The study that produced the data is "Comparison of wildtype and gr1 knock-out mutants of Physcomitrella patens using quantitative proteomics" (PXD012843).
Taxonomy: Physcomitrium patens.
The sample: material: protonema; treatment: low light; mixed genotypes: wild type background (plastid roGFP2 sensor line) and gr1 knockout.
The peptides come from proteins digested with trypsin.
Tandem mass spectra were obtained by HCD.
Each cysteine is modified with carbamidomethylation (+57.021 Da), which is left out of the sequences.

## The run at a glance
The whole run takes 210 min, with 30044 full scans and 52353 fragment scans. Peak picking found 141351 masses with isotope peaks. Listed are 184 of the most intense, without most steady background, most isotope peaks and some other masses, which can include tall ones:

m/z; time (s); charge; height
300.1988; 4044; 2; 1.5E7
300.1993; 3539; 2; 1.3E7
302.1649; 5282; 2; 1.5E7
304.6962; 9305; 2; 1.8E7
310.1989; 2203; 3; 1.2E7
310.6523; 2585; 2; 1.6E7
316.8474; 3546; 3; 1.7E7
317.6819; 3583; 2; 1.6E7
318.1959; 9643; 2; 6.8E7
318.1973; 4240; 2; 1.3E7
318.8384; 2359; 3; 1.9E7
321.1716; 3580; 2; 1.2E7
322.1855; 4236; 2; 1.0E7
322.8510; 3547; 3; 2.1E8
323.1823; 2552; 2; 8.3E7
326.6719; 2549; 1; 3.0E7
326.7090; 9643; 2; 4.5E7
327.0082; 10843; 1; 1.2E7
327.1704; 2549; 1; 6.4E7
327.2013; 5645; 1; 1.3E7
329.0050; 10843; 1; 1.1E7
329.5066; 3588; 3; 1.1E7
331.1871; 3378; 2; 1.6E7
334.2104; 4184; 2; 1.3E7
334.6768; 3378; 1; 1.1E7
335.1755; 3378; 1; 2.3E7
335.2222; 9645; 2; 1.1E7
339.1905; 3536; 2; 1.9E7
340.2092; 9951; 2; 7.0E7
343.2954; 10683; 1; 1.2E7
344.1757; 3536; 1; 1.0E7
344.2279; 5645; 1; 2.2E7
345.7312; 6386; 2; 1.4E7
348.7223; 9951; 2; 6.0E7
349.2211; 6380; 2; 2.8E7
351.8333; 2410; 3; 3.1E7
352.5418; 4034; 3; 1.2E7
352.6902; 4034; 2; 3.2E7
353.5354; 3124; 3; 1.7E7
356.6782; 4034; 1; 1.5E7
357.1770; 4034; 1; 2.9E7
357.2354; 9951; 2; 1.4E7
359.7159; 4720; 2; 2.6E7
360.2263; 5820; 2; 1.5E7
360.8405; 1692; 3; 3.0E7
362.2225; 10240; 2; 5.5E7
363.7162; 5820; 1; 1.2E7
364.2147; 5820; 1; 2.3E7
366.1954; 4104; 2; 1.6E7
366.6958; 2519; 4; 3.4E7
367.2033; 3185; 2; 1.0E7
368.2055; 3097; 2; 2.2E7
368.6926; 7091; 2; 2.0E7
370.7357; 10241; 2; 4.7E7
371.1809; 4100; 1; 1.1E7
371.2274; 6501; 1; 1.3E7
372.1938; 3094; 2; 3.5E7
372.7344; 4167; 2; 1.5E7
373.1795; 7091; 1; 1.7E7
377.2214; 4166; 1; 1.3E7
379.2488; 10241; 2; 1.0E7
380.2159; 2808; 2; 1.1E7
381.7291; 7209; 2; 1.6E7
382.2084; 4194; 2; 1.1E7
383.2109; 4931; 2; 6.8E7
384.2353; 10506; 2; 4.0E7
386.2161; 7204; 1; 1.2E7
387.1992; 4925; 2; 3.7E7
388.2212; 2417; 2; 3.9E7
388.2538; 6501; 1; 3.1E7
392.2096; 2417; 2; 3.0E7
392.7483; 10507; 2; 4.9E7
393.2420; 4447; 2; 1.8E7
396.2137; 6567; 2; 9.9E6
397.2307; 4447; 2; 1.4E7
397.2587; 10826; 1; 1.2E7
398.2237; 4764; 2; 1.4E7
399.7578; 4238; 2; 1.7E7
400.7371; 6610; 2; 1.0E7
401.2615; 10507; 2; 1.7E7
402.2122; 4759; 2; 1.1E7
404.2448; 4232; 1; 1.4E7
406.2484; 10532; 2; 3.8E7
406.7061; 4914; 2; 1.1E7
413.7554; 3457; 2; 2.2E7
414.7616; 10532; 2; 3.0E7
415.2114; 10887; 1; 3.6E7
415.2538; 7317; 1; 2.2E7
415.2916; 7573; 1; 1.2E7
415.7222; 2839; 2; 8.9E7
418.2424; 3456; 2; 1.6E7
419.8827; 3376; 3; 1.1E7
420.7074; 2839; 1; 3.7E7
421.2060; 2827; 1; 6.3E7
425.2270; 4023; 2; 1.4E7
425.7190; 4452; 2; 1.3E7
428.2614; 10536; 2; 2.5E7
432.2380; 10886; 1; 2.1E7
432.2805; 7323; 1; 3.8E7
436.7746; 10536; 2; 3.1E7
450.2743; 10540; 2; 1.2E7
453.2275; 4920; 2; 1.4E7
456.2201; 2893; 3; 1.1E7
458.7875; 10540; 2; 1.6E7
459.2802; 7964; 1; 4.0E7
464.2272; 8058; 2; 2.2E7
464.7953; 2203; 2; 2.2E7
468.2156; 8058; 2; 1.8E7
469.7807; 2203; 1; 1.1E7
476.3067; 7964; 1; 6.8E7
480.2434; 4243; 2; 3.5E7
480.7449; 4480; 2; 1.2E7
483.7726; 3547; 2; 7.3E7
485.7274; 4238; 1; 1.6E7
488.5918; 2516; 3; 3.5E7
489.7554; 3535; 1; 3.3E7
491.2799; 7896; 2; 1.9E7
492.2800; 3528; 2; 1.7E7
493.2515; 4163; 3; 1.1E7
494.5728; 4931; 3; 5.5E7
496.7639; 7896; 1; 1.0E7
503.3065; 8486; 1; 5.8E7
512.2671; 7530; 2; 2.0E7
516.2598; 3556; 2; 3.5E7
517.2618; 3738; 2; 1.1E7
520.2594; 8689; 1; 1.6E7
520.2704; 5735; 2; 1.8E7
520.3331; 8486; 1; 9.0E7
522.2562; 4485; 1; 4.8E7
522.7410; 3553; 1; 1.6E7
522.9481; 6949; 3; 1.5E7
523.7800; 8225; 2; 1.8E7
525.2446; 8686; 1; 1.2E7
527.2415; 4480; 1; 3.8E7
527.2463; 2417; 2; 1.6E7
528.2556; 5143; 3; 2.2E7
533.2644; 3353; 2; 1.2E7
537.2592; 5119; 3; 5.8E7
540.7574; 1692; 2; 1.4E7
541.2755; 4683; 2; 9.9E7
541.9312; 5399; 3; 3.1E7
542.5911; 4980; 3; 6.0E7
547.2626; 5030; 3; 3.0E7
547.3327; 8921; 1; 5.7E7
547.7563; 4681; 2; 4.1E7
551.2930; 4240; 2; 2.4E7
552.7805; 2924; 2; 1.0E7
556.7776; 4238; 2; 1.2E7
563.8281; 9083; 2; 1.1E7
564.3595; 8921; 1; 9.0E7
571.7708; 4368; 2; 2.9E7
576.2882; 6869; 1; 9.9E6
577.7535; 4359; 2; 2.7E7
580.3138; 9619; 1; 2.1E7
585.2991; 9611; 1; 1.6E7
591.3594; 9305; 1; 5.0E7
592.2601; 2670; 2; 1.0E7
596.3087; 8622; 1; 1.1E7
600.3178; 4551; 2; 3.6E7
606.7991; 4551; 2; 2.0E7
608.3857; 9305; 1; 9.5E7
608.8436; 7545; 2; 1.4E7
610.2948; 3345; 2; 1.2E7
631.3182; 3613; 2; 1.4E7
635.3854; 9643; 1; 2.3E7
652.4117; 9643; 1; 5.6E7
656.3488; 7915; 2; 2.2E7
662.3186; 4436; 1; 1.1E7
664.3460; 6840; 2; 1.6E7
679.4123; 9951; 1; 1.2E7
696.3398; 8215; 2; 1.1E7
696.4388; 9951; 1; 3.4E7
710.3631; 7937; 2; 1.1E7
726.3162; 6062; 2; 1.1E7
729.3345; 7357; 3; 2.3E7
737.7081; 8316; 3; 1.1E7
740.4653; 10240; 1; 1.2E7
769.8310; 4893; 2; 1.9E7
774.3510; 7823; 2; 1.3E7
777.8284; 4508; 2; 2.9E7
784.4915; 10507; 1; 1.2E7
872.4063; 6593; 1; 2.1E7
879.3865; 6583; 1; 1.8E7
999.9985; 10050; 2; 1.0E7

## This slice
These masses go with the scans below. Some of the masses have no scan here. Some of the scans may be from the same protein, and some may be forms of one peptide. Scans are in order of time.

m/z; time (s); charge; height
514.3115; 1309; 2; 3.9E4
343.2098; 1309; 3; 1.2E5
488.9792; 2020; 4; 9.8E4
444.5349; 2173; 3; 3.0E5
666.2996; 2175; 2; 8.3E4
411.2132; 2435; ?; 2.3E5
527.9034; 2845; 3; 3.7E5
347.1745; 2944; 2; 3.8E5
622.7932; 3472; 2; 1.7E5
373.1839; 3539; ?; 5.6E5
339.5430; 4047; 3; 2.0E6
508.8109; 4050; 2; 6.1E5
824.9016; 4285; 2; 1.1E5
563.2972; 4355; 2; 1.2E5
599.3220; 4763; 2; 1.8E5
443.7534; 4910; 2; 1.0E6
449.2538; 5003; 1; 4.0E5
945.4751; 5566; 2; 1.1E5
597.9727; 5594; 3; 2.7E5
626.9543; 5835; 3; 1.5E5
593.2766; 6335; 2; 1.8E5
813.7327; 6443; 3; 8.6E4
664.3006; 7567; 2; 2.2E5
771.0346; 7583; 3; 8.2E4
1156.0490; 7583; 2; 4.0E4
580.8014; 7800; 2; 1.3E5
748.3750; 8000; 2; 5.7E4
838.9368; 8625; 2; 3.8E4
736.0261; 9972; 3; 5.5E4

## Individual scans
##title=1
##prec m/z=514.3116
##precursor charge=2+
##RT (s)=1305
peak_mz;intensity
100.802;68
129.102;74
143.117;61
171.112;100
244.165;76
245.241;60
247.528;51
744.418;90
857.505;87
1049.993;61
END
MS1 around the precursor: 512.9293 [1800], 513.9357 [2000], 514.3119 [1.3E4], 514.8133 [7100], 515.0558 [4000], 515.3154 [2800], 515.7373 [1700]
Annotation: 171.11 b2, 744.42 y6, 857.51 y7, 244.17 y2, 129.10 y1-H2O, 143.12 a2
Interpretation: AVLKEDKPK (prob. 0.90)
Source protein: Uncharacterized protein (LOC112275815, A9SVQ5)

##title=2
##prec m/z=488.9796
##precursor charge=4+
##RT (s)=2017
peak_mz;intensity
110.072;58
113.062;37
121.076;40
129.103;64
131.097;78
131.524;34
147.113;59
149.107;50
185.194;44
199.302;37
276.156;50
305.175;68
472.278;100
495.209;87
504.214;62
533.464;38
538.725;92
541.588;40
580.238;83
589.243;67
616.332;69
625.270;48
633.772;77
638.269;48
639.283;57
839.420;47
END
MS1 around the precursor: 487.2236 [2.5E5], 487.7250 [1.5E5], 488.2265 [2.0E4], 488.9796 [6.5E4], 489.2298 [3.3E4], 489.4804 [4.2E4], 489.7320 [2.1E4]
Annotation: 472.28 y4, 538.73 b11-H2O++, 495.21 b10-H2O++, 633.77 b13++, 616.33 y6, 589.24 b12-H2O++, 129.10 y1-H2O, 504.21 b10++, 147.11 y1, 110.07 immonium H, 276.16 y2
Interpretation: DTEGHGTHTASTAAGSPVEK (prob. 0.90)
Source protein: Subtilisin-like protease (LOC112295146, A0A2K1J0K0)

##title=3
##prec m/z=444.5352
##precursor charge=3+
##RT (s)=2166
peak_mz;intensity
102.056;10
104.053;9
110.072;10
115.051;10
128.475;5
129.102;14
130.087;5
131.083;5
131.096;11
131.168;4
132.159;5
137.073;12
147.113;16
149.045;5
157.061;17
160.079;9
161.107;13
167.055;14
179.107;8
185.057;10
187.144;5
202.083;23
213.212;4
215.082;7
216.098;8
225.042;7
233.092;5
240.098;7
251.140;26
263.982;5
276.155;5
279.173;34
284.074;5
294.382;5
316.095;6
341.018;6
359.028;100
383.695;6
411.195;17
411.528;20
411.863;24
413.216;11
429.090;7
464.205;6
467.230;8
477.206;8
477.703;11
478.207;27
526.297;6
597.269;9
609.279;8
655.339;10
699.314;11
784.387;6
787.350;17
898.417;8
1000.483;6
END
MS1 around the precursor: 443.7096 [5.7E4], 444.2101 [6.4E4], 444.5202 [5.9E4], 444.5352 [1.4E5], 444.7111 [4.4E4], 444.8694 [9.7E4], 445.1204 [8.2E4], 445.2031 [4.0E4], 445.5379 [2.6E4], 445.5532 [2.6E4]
Annotation: 202.08 b2, 147.11 y1, 129.10 y1-H2O, 413.22 y3, 655.34 y5, 185.06 b2-NH3, 102.06 immonium E, 110.07 immonium H, 104.05 immonium M, 898.42 y7, 526.30 y4, 316.10 b3-NH3, 784.39 y6, 383.70 y6-H2O++, 276.16 y2, 130.09 y1-NH3
Interpretation: SNMTNEELHEK (prob. 0.99)
Source protein: Glucose-6-phosphate 1-dehydrogenase (LOC112275726, A9TFZ3)

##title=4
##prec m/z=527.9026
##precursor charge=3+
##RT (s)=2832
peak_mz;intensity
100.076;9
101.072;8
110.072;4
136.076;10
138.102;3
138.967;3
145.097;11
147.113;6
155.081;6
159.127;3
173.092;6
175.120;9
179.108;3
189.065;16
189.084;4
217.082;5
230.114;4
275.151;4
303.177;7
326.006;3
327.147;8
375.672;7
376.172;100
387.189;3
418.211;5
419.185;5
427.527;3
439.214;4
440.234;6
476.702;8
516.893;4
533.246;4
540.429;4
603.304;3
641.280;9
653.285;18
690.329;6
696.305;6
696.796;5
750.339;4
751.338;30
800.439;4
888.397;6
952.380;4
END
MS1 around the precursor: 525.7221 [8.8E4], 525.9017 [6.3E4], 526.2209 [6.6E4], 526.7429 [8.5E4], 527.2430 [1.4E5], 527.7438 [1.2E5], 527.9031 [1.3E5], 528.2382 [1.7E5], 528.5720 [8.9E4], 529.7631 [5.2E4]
Annotation: 145.10 a2, 136.08 immonium Y, 175.12 y1, 641.28 y10++, 476.70 y7++, 101.07 immonium Q, 303.18 y2, 696.31 y11-H2O++, 690.33 y5, 173.09 b2, 440.23 y3, 888.40 y7-CH4SO, 155.08 b2-H2O, 696.80 y11-NH3++, 419.19 y6++, 952.38 y7, 110.07 immonium H, 533.25 y8++, 387.19 y6-CH4SO++, 603.30 y4
Interpretation: ATQSELDM[Oxidation]SYHQR (prob. 0.99)
Source protein: Glucose-6-phosphate 1-dehydrogenase (LOC112275726, A9TFZ3)

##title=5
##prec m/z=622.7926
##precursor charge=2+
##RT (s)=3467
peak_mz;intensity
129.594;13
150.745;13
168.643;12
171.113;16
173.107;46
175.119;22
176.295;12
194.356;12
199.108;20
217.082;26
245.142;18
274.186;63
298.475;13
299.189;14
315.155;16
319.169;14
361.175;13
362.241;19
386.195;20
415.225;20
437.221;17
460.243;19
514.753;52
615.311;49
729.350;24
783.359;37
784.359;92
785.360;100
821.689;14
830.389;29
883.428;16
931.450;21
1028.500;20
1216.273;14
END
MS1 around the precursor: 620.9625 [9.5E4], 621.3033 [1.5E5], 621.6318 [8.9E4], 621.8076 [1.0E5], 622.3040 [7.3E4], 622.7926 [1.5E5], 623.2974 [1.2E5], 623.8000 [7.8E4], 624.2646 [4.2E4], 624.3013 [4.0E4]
Annotation: 274.19 y2, 514.75 y9++, 615.31 y5, 830.39 y7, 217.08 b2, 729.35 y6, 175.12 y1, 931.45 y8, 1028.50 y9
Interpretation: TDPTTNPEDVR (prob. 0.99)
Source protein: Glucose-6-phosphate 1-dehydrogenase (LOC112275726, A9TFZ3)

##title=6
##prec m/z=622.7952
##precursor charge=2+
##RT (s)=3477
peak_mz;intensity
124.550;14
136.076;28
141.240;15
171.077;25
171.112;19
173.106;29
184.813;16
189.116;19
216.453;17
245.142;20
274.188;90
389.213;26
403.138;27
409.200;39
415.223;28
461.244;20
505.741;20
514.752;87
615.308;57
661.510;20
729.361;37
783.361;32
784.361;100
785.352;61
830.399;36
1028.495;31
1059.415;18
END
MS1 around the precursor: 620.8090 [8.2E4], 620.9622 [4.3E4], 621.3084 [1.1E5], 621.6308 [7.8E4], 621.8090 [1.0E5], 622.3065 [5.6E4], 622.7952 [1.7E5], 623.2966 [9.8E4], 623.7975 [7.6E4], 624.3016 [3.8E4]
Same precursor as scan 5 and at about the same time. Shared peaks include that scan's y2, y5, y7, y9 and y9++.
Annotation: 274.19 y2, 514.75 y9++, 615.31 y5, 830.40 y7, 1028.50 y9, 389.21 y3
Interpretation: TDPTTNPEDVR (prob. 0.99)
Source protein: Glucose-6-phosphate 1-dehydrogenase (LOC112275726, A9TFZ3)

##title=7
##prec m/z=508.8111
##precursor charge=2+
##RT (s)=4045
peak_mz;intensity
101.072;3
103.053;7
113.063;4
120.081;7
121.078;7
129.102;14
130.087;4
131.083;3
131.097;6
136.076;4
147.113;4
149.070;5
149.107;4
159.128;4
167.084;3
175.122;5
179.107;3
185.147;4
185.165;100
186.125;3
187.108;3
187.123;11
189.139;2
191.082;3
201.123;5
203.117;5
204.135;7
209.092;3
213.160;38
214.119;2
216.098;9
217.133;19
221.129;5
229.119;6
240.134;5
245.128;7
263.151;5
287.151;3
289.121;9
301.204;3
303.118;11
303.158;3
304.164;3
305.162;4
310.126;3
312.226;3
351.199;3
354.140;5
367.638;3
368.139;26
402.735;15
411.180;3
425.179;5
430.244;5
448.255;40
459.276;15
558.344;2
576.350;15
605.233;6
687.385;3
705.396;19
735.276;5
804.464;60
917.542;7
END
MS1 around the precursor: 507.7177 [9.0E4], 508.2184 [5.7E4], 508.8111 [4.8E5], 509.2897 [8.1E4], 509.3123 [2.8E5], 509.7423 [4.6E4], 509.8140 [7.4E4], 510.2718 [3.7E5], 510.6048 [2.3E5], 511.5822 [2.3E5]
Annotation: 185.17 a2, 804.46 y7, 448.26 y4, 213.16 b2, 705.40 y6, 217.13 int. PF-CO, 402.74 y7++, 576.35 y5, 459.28 y8++, 129.10 y1-H2O, 245.13 int. PF, 204.14 y2, 917.54 y8, 120.08 immonium F, 229.12 int. VE, 201.12 int. VE-CO, 430.24 y4-H2O, 130.09 y1-NH3, 147.11 y1, 687.39 y6-H2O, 312.23 b3, 187.11 y2-NH3, 186.13 y2-H2O, 351.20 y3
Interpretation: VIVEKPFGK (prob. 0.99)
Source protein: Glucose-6-phosphate 1-dehydrogenase (LOC112275726, A9TFZ3)

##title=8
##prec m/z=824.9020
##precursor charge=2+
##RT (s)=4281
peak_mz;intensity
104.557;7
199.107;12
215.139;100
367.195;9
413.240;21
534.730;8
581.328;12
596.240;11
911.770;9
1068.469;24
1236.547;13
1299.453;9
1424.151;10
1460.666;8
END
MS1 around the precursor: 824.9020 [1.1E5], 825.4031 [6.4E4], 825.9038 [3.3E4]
Annotation: 215.14 y2, 1068.47 b11, 413.24 y4, 1236.55 b13, 199.11 int. TP, 581.33 y6, 596.24 b6-H2O, 367.20 int. PAPT
Interpretation: NSSHSTPQSAAPAPTPV (prob. 0.60); alternatively none of these (prob. 0.40)
Source protein: Uncharacterized protein (LOC112275815, A9SVQ5), if the peptide is right

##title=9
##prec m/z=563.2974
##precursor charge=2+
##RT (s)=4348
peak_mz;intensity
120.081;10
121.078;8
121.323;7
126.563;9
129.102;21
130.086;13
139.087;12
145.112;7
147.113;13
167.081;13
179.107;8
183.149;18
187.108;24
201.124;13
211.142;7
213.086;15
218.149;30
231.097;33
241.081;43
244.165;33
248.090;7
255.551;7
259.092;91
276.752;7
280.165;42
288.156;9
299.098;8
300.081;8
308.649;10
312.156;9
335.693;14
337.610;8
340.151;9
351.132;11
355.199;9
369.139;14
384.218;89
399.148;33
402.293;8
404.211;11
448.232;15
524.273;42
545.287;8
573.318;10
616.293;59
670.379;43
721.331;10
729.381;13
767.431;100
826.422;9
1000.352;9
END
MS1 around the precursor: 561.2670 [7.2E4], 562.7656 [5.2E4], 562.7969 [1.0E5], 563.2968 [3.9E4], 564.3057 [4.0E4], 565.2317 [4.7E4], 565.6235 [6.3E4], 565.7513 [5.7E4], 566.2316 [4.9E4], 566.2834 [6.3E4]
Annotation: 767.43 y7, 259.09 b2, 384.22 y7++, 670.38 y6, 241.08 b2-H2O, 524.27 int. PPTVE, 244.17 y2, 231.10 a2, 129.10 y1-H2O, 335.69 y6++, 130.09 y1-NH3, 201.12 int. TV, 147.11 y1, 573.32 y5, 355.20 y3-H2O, 340.15 b3-H2O
Interpretation: EEVPPTVEPK isolated at M+1 (prob. 0.99)
Source protein: Uncharacterized protein (LOC112275815, A9SVQ5)

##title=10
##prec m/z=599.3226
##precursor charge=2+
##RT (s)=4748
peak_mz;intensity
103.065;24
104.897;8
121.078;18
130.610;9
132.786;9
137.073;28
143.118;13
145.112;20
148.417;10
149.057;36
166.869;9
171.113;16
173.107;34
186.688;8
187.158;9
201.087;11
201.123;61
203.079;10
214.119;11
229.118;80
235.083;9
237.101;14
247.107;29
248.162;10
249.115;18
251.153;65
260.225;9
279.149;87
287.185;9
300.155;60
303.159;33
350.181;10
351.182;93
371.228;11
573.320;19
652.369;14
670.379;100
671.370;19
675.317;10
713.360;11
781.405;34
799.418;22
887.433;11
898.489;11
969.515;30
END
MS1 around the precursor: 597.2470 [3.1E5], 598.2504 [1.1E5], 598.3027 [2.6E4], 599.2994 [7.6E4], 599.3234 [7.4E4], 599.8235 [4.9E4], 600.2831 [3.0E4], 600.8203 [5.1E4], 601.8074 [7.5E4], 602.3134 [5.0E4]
Annotation: 670.38 y6, 229.12 b2, 201.12 a2, 300.16 b3, 781.41 y7-H2O, 969.52 y9, 799.42 y7, 573.32 y5, 652.37 y6-H2O, 898.49 y8, 248.16 y2
Interpretation: VEAVEPPVETK (prob. 0.99)
Source protein: Uncharacterized protein (LOC112275815, A9SVQ5)

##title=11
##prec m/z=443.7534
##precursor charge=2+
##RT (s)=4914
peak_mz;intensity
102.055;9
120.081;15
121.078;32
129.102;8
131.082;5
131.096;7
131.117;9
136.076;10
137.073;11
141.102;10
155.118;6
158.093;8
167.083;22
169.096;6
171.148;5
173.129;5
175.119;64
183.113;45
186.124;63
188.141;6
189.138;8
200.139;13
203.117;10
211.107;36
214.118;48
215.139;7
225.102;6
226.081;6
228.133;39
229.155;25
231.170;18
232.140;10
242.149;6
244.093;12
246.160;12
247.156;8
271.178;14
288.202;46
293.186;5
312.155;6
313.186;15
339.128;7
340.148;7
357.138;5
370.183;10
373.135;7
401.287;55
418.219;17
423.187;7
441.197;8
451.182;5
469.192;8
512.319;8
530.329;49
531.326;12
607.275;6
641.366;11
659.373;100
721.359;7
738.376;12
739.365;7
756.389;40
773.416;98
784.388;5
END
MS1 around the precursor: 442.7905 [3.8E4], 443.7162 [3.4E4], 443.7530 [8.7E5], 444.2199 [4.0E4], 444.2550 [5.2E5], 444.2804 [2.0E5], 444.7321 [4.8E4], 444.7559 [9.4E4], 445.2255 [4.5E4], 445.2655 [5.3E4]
Annotation: 659.37 y5, 773.42 y6, 175.12 y1, 401.29 y3, 530.33 y4, 288.20 y2, 756.39 y6-NH3, 228.13 b2, 211.11 b2-NH3, 271.18 y2-NH3, 200.14 a2, 244.09 int. NE, 641.37 y5-H2O, 102.06 immonium E, 158.09 y1-NH3, 469.19 b4-NH3, 512.32 y4-H2O, 340.15 b3-NH3, 373.14 int. NEE, 226.08 int. NE-H2O
Interpretation: LNEEILR (prob. 0.99)
Source protein: Glucose-6-phosphate 1-dehydrogenase (LOC112275726, A9TFZ3)

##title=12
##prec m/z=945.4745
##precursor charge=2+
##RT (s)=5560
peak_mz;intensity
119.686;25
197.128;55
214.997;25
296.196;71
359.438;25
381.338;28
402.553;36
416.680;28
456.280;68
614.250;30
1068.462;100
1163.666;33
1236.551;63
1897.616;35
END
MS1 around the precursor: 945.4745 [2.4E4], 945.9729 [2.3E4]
Annotation: 1068.46 b11, 296.20 int. PVV, 456.28 y5, 1236.55 b13, 197.13 int. PV, 614.25 b6
Interpretation: NSSHSTPQSAAPAPTPVVAA (prob. 0.60); alternatively none of these (prob. 0.40)
Source protein: Uncharacterized protein (LOC112275815, A9SVQ5), if the peptide is right

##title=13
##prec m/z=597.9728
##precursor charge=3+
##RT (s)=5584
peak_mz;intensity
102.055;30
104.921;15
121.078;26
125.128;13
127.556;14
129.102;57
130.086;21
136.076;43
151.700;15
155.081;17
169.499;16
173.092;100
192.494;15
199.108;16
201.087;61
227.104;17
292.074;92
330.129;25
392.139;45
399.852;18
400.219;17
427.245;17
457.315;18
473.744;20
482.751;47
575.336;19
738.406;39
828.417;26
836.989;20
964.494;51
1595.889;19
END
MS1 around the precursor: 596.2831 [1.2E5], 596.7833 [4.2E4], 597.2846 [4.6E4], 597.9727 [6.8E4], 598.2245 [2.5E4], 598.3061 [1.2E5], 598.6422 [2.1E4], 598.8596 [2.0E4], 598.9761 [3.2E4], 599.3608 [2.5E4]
Annotation: 173.09 a2, 201.09 b2, 129.10 y1-H2O, 964.49 y8, 482.75 y8++, 136.08 immonium Y, 738.41 y6, 102.06 immonium E, 828.42 b8, 330.13 b3, 130.09 y1-NH3, 473.74 y8-H2O++, 575.34 y5, 227.10 int. PE, 400.22 int. KAEA, 199.11 int. PE-CO
Interpretation: AEEVKAEAPEYTEVVK (prob. 0.90)
Source protein: Uncharacterized protein (LOC112275815, A9SVQ5)

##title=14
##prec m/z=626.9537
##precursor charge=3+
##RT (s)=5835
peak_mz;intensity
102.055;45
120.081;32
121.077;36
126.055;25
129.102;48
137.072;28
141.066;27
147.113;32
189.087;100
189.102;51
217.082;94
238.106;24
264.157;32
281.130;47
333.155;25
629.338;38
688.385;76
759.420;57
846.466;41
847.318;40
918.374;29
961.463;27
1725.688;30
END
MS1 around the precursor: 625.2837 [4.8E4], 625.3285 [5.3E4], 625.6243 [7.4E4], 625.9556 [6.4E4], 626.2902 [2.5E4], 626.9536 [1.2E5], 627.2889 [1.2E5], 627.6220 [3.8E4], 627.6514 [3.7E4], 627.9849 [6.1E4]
Annotation: 189.09 a2, 217.08 b2, 688.39 y6, 759.42 y7, 129.10 y1-H2O, 102.06 immonium E, 846.47 y8, 847.32 b7, 147.11 y1, 918.37 b8
Interpretation: SEEKDEEADSAADLLEK (prob. 0.90)
Source protein: RanBD1 domain-containing protein (LOC112280360, A0A2K1KUM8)

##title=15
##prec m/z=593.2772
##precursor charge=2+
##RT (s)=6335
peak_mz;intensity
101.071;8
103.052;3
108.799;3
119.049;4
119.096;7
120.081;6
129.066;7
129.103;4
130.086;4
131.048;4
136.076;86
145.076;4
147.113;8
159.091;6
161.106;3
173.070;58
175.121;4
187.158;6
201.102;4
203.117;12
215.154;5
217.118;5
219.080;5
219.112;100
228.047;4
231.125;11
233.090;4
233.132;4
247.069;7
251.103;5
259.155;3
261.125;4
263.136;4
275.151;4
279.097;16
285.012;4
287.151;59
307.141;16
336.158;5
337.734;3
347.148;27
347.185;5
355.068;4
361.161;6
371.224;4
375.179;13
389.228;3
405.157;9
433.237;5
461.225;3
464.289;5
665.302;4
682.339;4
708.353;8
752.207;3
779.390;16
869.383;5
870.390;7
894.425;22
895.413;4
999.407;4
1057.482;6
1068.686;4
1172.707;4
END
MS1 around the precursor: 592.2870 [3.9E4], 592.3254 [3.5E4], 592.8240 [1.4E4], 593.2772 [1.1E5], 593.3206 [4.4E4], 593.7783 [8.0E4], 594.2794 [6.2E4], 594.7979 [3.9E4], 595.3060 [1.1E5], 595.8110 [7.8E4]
Annotation: 136.08 immonium Y, 894.43 y8, 779.39 y7, 147.11 y1, 101.07 a2, 708.35 y6, 129.07 b2, 1057.48 y9, 120.08 immonium F, 464.29 y4, 129.10 y1-H2O, 130.09 y1-NH3
Interpretation: GAYDADEGFIK (prob. 0.90)
Source protein: Glucose-6-phosphate 1-dehydrogenase (LOC112275726, A9TFZ3)

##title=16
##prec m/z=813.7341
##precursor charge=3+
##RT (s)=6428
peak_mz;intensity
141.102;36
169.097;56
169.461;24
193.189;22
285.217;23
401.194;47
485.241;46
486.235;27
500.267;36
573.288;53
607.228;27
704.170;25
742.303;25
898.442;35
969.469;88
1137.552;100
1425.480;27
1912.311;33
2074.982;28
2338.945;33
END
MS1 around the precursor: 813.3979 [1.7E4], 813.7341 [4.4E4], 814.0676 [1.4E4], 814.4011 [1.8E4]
Annotation: 1137.55 y11, 969.47 y9, 169.10 int. PA, 573.29 b5, 401.19 y7++, 485.24 b9++, 141.10 int. PA-CO, 898.44 b8
Interpretation: KEESVPEVASASSPAPAPMAEEPK isolated at M+1 (prob. 0.90)
Source protein: Uncharacterized protein (LOC112275815, A9SVQ5)

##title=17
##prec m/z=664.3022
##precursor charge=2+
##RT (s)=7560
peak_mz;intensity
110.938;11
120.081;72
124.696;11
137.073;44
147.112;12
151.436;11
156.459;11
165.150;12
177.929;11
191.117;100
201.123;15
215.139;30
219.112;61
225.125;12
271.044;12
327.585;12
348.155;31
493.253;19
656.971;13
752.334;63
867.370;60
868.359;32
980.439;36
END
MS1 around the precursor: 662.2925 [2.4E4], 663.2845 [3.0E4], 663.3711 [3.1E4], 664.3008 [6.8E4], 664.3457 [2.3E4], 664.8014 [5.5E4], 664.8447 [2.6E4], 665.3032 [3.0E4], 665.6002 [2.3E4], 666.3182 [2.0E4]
Annotation: 191.12 a2, 120.08 immonium F, 752.33 y7, 219.11 b2, 867.37 y8, 980.44 y9, 348.16 b3, 493.25 y4
Interpretation: AFELDGSDFNGR (prob. 0.90)
Source protein: RRM domain-containing protein (LOC112289852, A0A2K1JRZ2)

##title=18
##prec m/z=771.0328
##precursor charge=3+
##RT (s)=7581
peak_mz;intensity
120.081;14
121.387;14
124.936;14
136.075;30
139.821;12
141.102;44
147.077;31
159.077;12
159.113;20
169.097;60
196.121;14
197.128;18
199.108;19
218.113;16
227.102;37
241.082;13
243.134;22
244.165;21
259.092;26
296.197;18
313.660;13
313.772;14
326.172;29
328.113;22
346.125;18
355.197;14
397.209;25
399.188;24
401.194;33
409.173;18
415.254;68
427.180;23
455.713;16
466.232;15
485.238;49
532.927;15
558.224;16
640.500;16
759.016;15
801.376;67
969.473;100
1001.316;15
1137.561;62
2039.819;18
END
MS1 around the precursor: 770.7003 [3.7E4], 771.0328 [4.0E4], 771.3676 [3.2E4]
Annotation: 969.47 y9, 801.38 y7, 1137.56 y11, 485.24 y9++, 401.19 y7++, 326.17 int. VPE, 259.09 b2, 397.21 int. PEVA, 427.18 b4-H2O, 328.11 b3-H2O, 244.17 y2, 346.13 b3, 558.22 int. PMAEE, 355.20 y3-H2O, 241.08 b2-H2O
Interpretation: EESVPEVASASSPAPAPMAEEPK isolated at M+1 (prob. 0.90)
Source protein: Uncharacterized protein (LOC112275815, A9SVQ5)

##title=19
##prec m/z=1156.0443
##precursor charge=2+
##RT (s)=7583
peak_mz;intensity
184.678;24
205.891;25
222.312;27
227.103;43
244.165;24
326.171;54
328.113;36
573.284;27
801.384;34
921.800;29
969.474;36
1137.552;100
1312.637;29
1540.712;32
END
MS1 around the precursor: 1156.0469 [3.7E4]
Annotation: 1137.55 y11, 326.17 int. VPE, 227.10 int. PE, 328.11 b3-H2O, 969.47 y9, 801.38 y7, 1540.71 y16, 573.28 y5, 244.17 y2
Interpretation: EESVPEVASASSPAPAPMAEEPK isolated at M+1 (prob. 0.90)
Source protein: Uncharacterized protein (LOC112275815, A9SVQ5)

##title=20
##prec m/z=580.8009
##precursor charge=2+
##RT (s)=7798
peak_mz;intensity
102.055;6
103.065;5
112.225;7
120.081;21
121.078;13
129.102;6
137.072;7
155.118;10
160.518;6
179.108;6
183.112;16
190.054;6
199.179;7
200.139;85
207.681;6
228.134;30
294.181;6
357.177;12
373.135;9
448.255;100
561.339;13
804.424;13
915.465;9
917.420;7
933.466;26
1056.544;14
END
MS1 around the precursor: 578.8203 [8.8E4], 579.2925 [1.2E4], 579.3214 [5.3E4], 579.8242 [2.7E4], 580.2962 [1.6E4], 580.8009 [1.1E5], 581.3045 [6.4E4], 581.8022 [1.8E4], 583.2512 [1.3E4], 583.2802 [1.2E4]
Annotation: 448.26 y4, 200.14 a2, 228.13 b2, 933.47 y8, 120.08 immonium F, 804.42 y7, 561.34 y5, 357.18 b3, 915.47 y8-H2O, 373.14 int. ENE, 129.10 y1-H2O, 102.06 immonium E, 294.18 y2
Interpretation: NLENEIPGFK (prob. 0.99)
Source protein: Xyloglucan endotransglucosylase/hydrolase (LOC112275634, A0A2K1IJG0)

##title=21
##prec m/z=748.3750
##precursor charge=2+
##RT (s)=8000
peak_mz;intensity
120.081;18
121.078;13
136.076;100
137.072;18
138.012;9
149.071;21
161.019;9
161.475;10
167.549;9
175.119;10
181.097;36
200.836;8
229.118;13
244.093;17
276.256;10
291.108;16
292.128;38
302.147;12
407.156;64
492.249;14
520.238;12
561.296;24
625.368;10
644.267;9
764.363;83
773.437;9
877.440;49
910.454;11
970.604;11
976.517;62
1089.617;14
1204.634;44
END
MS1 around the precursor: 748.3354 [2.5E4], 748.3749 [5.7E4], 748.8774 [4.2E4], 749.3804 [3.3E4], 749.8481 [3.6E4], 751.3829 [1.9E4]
Annotation: 136.08 immonium Y, 764.36 y6, 407.16 b3, 976.52 y8, 877.44 y7, 1204.63 y10, 292.13 b2, 244.09 int. QD, 492.25 a4, 229.12 int. DI, 520.24 b4, 175.12 y1
Interpretation: YQDIVIPEAYER (prob. 0.99)
Source protein: Glucose-6-phosphate 1-dehydrogenase (LOC112275726, A9TFZ3)

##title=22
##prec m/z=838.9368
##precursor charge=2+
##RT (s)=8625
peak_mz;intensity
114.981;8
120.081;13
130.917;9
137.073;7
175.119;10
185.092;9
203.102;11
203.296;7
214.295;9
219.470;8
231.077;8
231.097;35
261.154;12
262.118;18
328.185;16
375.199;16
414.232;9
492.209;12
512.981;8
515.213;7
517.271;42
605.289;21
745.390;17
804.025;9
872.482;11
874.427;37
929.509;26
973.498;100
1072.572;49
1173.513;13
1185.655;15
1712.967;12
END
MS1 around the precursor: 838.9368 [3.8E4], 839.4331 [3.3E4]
Annotation: 973.50 y9, 1072.57 y10, 517.27 y5, 874.43 y8, 231.10 b2, 605.29 b5, 262.12 int. FN, 745.39 y7, 328.19 int. VVE, 1185.66 y11, 120.08 immonium F, 492.21 b4, 203.10 a2, 175.12 y1, 185.09 int. PS
Interpretation: TEFNLVVEEVPSSAR (prob. 0.90)
Source protein: 50S ribosomal protein L12, chloroplastic (LOC112292996, A0A2K1J6S3)

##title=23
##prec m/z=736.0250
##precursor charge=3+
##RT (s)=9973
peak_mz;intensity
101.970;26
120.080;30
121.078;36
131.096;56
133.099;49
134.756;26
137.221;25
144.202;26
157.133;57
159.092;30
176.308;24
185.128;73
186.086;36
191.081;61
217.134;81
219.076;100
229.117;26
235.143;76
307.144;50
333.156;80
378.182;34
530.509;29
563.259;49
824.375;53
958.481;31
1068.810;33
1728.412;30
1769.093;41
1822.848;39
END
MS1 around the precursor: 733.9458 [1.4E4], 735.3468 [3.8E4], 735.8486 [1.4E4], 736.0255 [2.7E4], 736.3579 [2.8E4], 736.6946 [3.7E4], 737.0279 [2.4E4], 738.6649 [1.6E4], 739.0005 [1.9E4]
Annotation: 333.16 int. FNA, 185.13 b2, 157.13 a2, 824.38 y7, 307.14 y2, 563.26 y5, 378.18 y3, 159.09 immonium W, 120.08 immonium F
Interpretation: ALVEQWLEVEGQNFNAACK (prob. 0.90)
Source protein: glutathione transferase (GSTF9, A9SIY1)

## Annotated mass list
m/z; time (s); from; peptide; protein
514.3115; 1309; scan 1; AVLKEDKPK; Uncharacterized protein (A9SVQ5)
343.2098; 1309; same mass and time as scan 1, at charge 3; AVLKEDKPK; Uncharacterized protein (A9SVQ5)
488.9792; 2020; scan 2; DTEGHGTHTASTAAGSPVEK; Subtilisin-like protease (A0A2K1J0K0)
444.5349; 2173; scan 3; SNMTNEELHEK; Glucose-6-phosphate 1-dehydrogenase (A9TFZ3)
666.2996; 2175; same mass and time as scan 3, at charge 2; SNMTNEELHEK; Glucose-6-phosphate 1-dehydrogenase (A9TFZ3)
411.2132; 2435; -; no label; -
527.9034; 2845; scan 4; ATQSELDM[Oxidation]SYHQR; Glucose-6-phosphate 1-dehydrogenase (A9TFZ3)
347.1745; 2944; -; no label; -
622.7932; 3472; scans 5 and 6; TDPTTNPEDVR; Glucose-6-phosphate 1-dehydrogenase (A9TFZ3)
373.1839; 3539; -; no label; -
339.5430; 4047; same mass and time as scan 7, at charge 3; VIVEKPFGK; Glucose-6-phosphate 1-dehydrogenase (A9TFZ3)
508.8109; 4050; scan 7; VIVEKPFGK; Glucose-6-phosphate 1-dehydrogenase (A9TFZ3)
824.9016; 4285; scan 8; NSSHSTPQSAAPAPTPV (uncertain); Uncharacterized protein (A9SVQ5), if the peptide is right
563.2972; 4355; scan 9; EEVPPTVEPK isolated at M+1; Uncharacterized protein (A9SVQ5)
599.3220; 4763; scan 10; VEAVEPPVETK; Uncharacterized protein (A9SVQ5)
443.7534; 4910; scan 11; LNEEILR; Glucose-6-phosphate 1-dehydrogenase (A9TFZ3)
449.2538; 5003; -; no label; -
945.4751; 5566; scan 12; NSSHSTPQSAAPAPTPVVAA (uncertain); Uncharacterized protein (A9SVQ5), if the peptide is right
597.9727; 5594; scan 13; AEEVKAEAPEYTEVVK; Uncharacterized protein (A9SVQ5)
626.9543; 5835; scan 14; SEEKDEEADSAADLLEK; RanBD1 domain-containing protein (A0A2K1KUM8)
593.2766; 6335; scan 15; GAYDADEGFIK; Glucose-6-phosphate 1-dehydrogenase (A9TFZ3)
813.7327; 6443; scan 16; KEESVPEVASASSPAPAPMAEEPK isolated at M+1; Uncharacterized protein (A9SVQ5)
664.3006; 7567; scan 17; AFELDGSDFNGR; RRM domain-containing protein (A0A2K1JRZ2)
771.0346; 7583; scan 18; EESVPEVASASSPAPAPMAEEPK isolated at M+1; Uncharacterized protein (A9SVQ5)
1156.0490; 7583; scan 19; EESVPEVASASSPAPAPMAEEPK isolated at M+1; Uncharacterized protein (A9SVQ5)
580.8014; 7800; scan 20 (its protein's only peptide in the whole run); NLENEIPGFK; Xyloglucan endotransglucosylase/hydrolase (A0A2K1IJG0) (rests on one peptide)
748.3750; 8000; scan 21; YQDIVIPEAYER; Glucose-6-phosphate 1-dehydrogenase (A9TFZ3)
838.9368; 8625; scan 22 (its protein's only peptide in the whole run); TEFNLVVEEVPSSAR; 50S ribosomal protein L12, chloroplastic (A0A2K1J6S3) (rests on one peptide)
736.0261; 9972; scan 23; ALVEQWLEVEGQNFNAACK; GSTF9

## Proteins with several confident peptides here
- Scans 1, 9, 10, 13, 16, 18 and 19: 6 peptides of Uncharacterized protein (LOC112275815, A9SVQ5). These scans cover residues 18-57, 90-110 and 321-329 of its 365 residues. Scans 8 and 12 may belong here too.
- Scans 3, 4, 5, 6, 7, 11, 15 and 21: 7 peptides of Glucose-6-phosphate 1-dehydrogenase (LOC112275726, A9TFZ3). These scans cover residues 85-95, 105-115, 127-144, 189-197 and 427-451 of its 532 residues.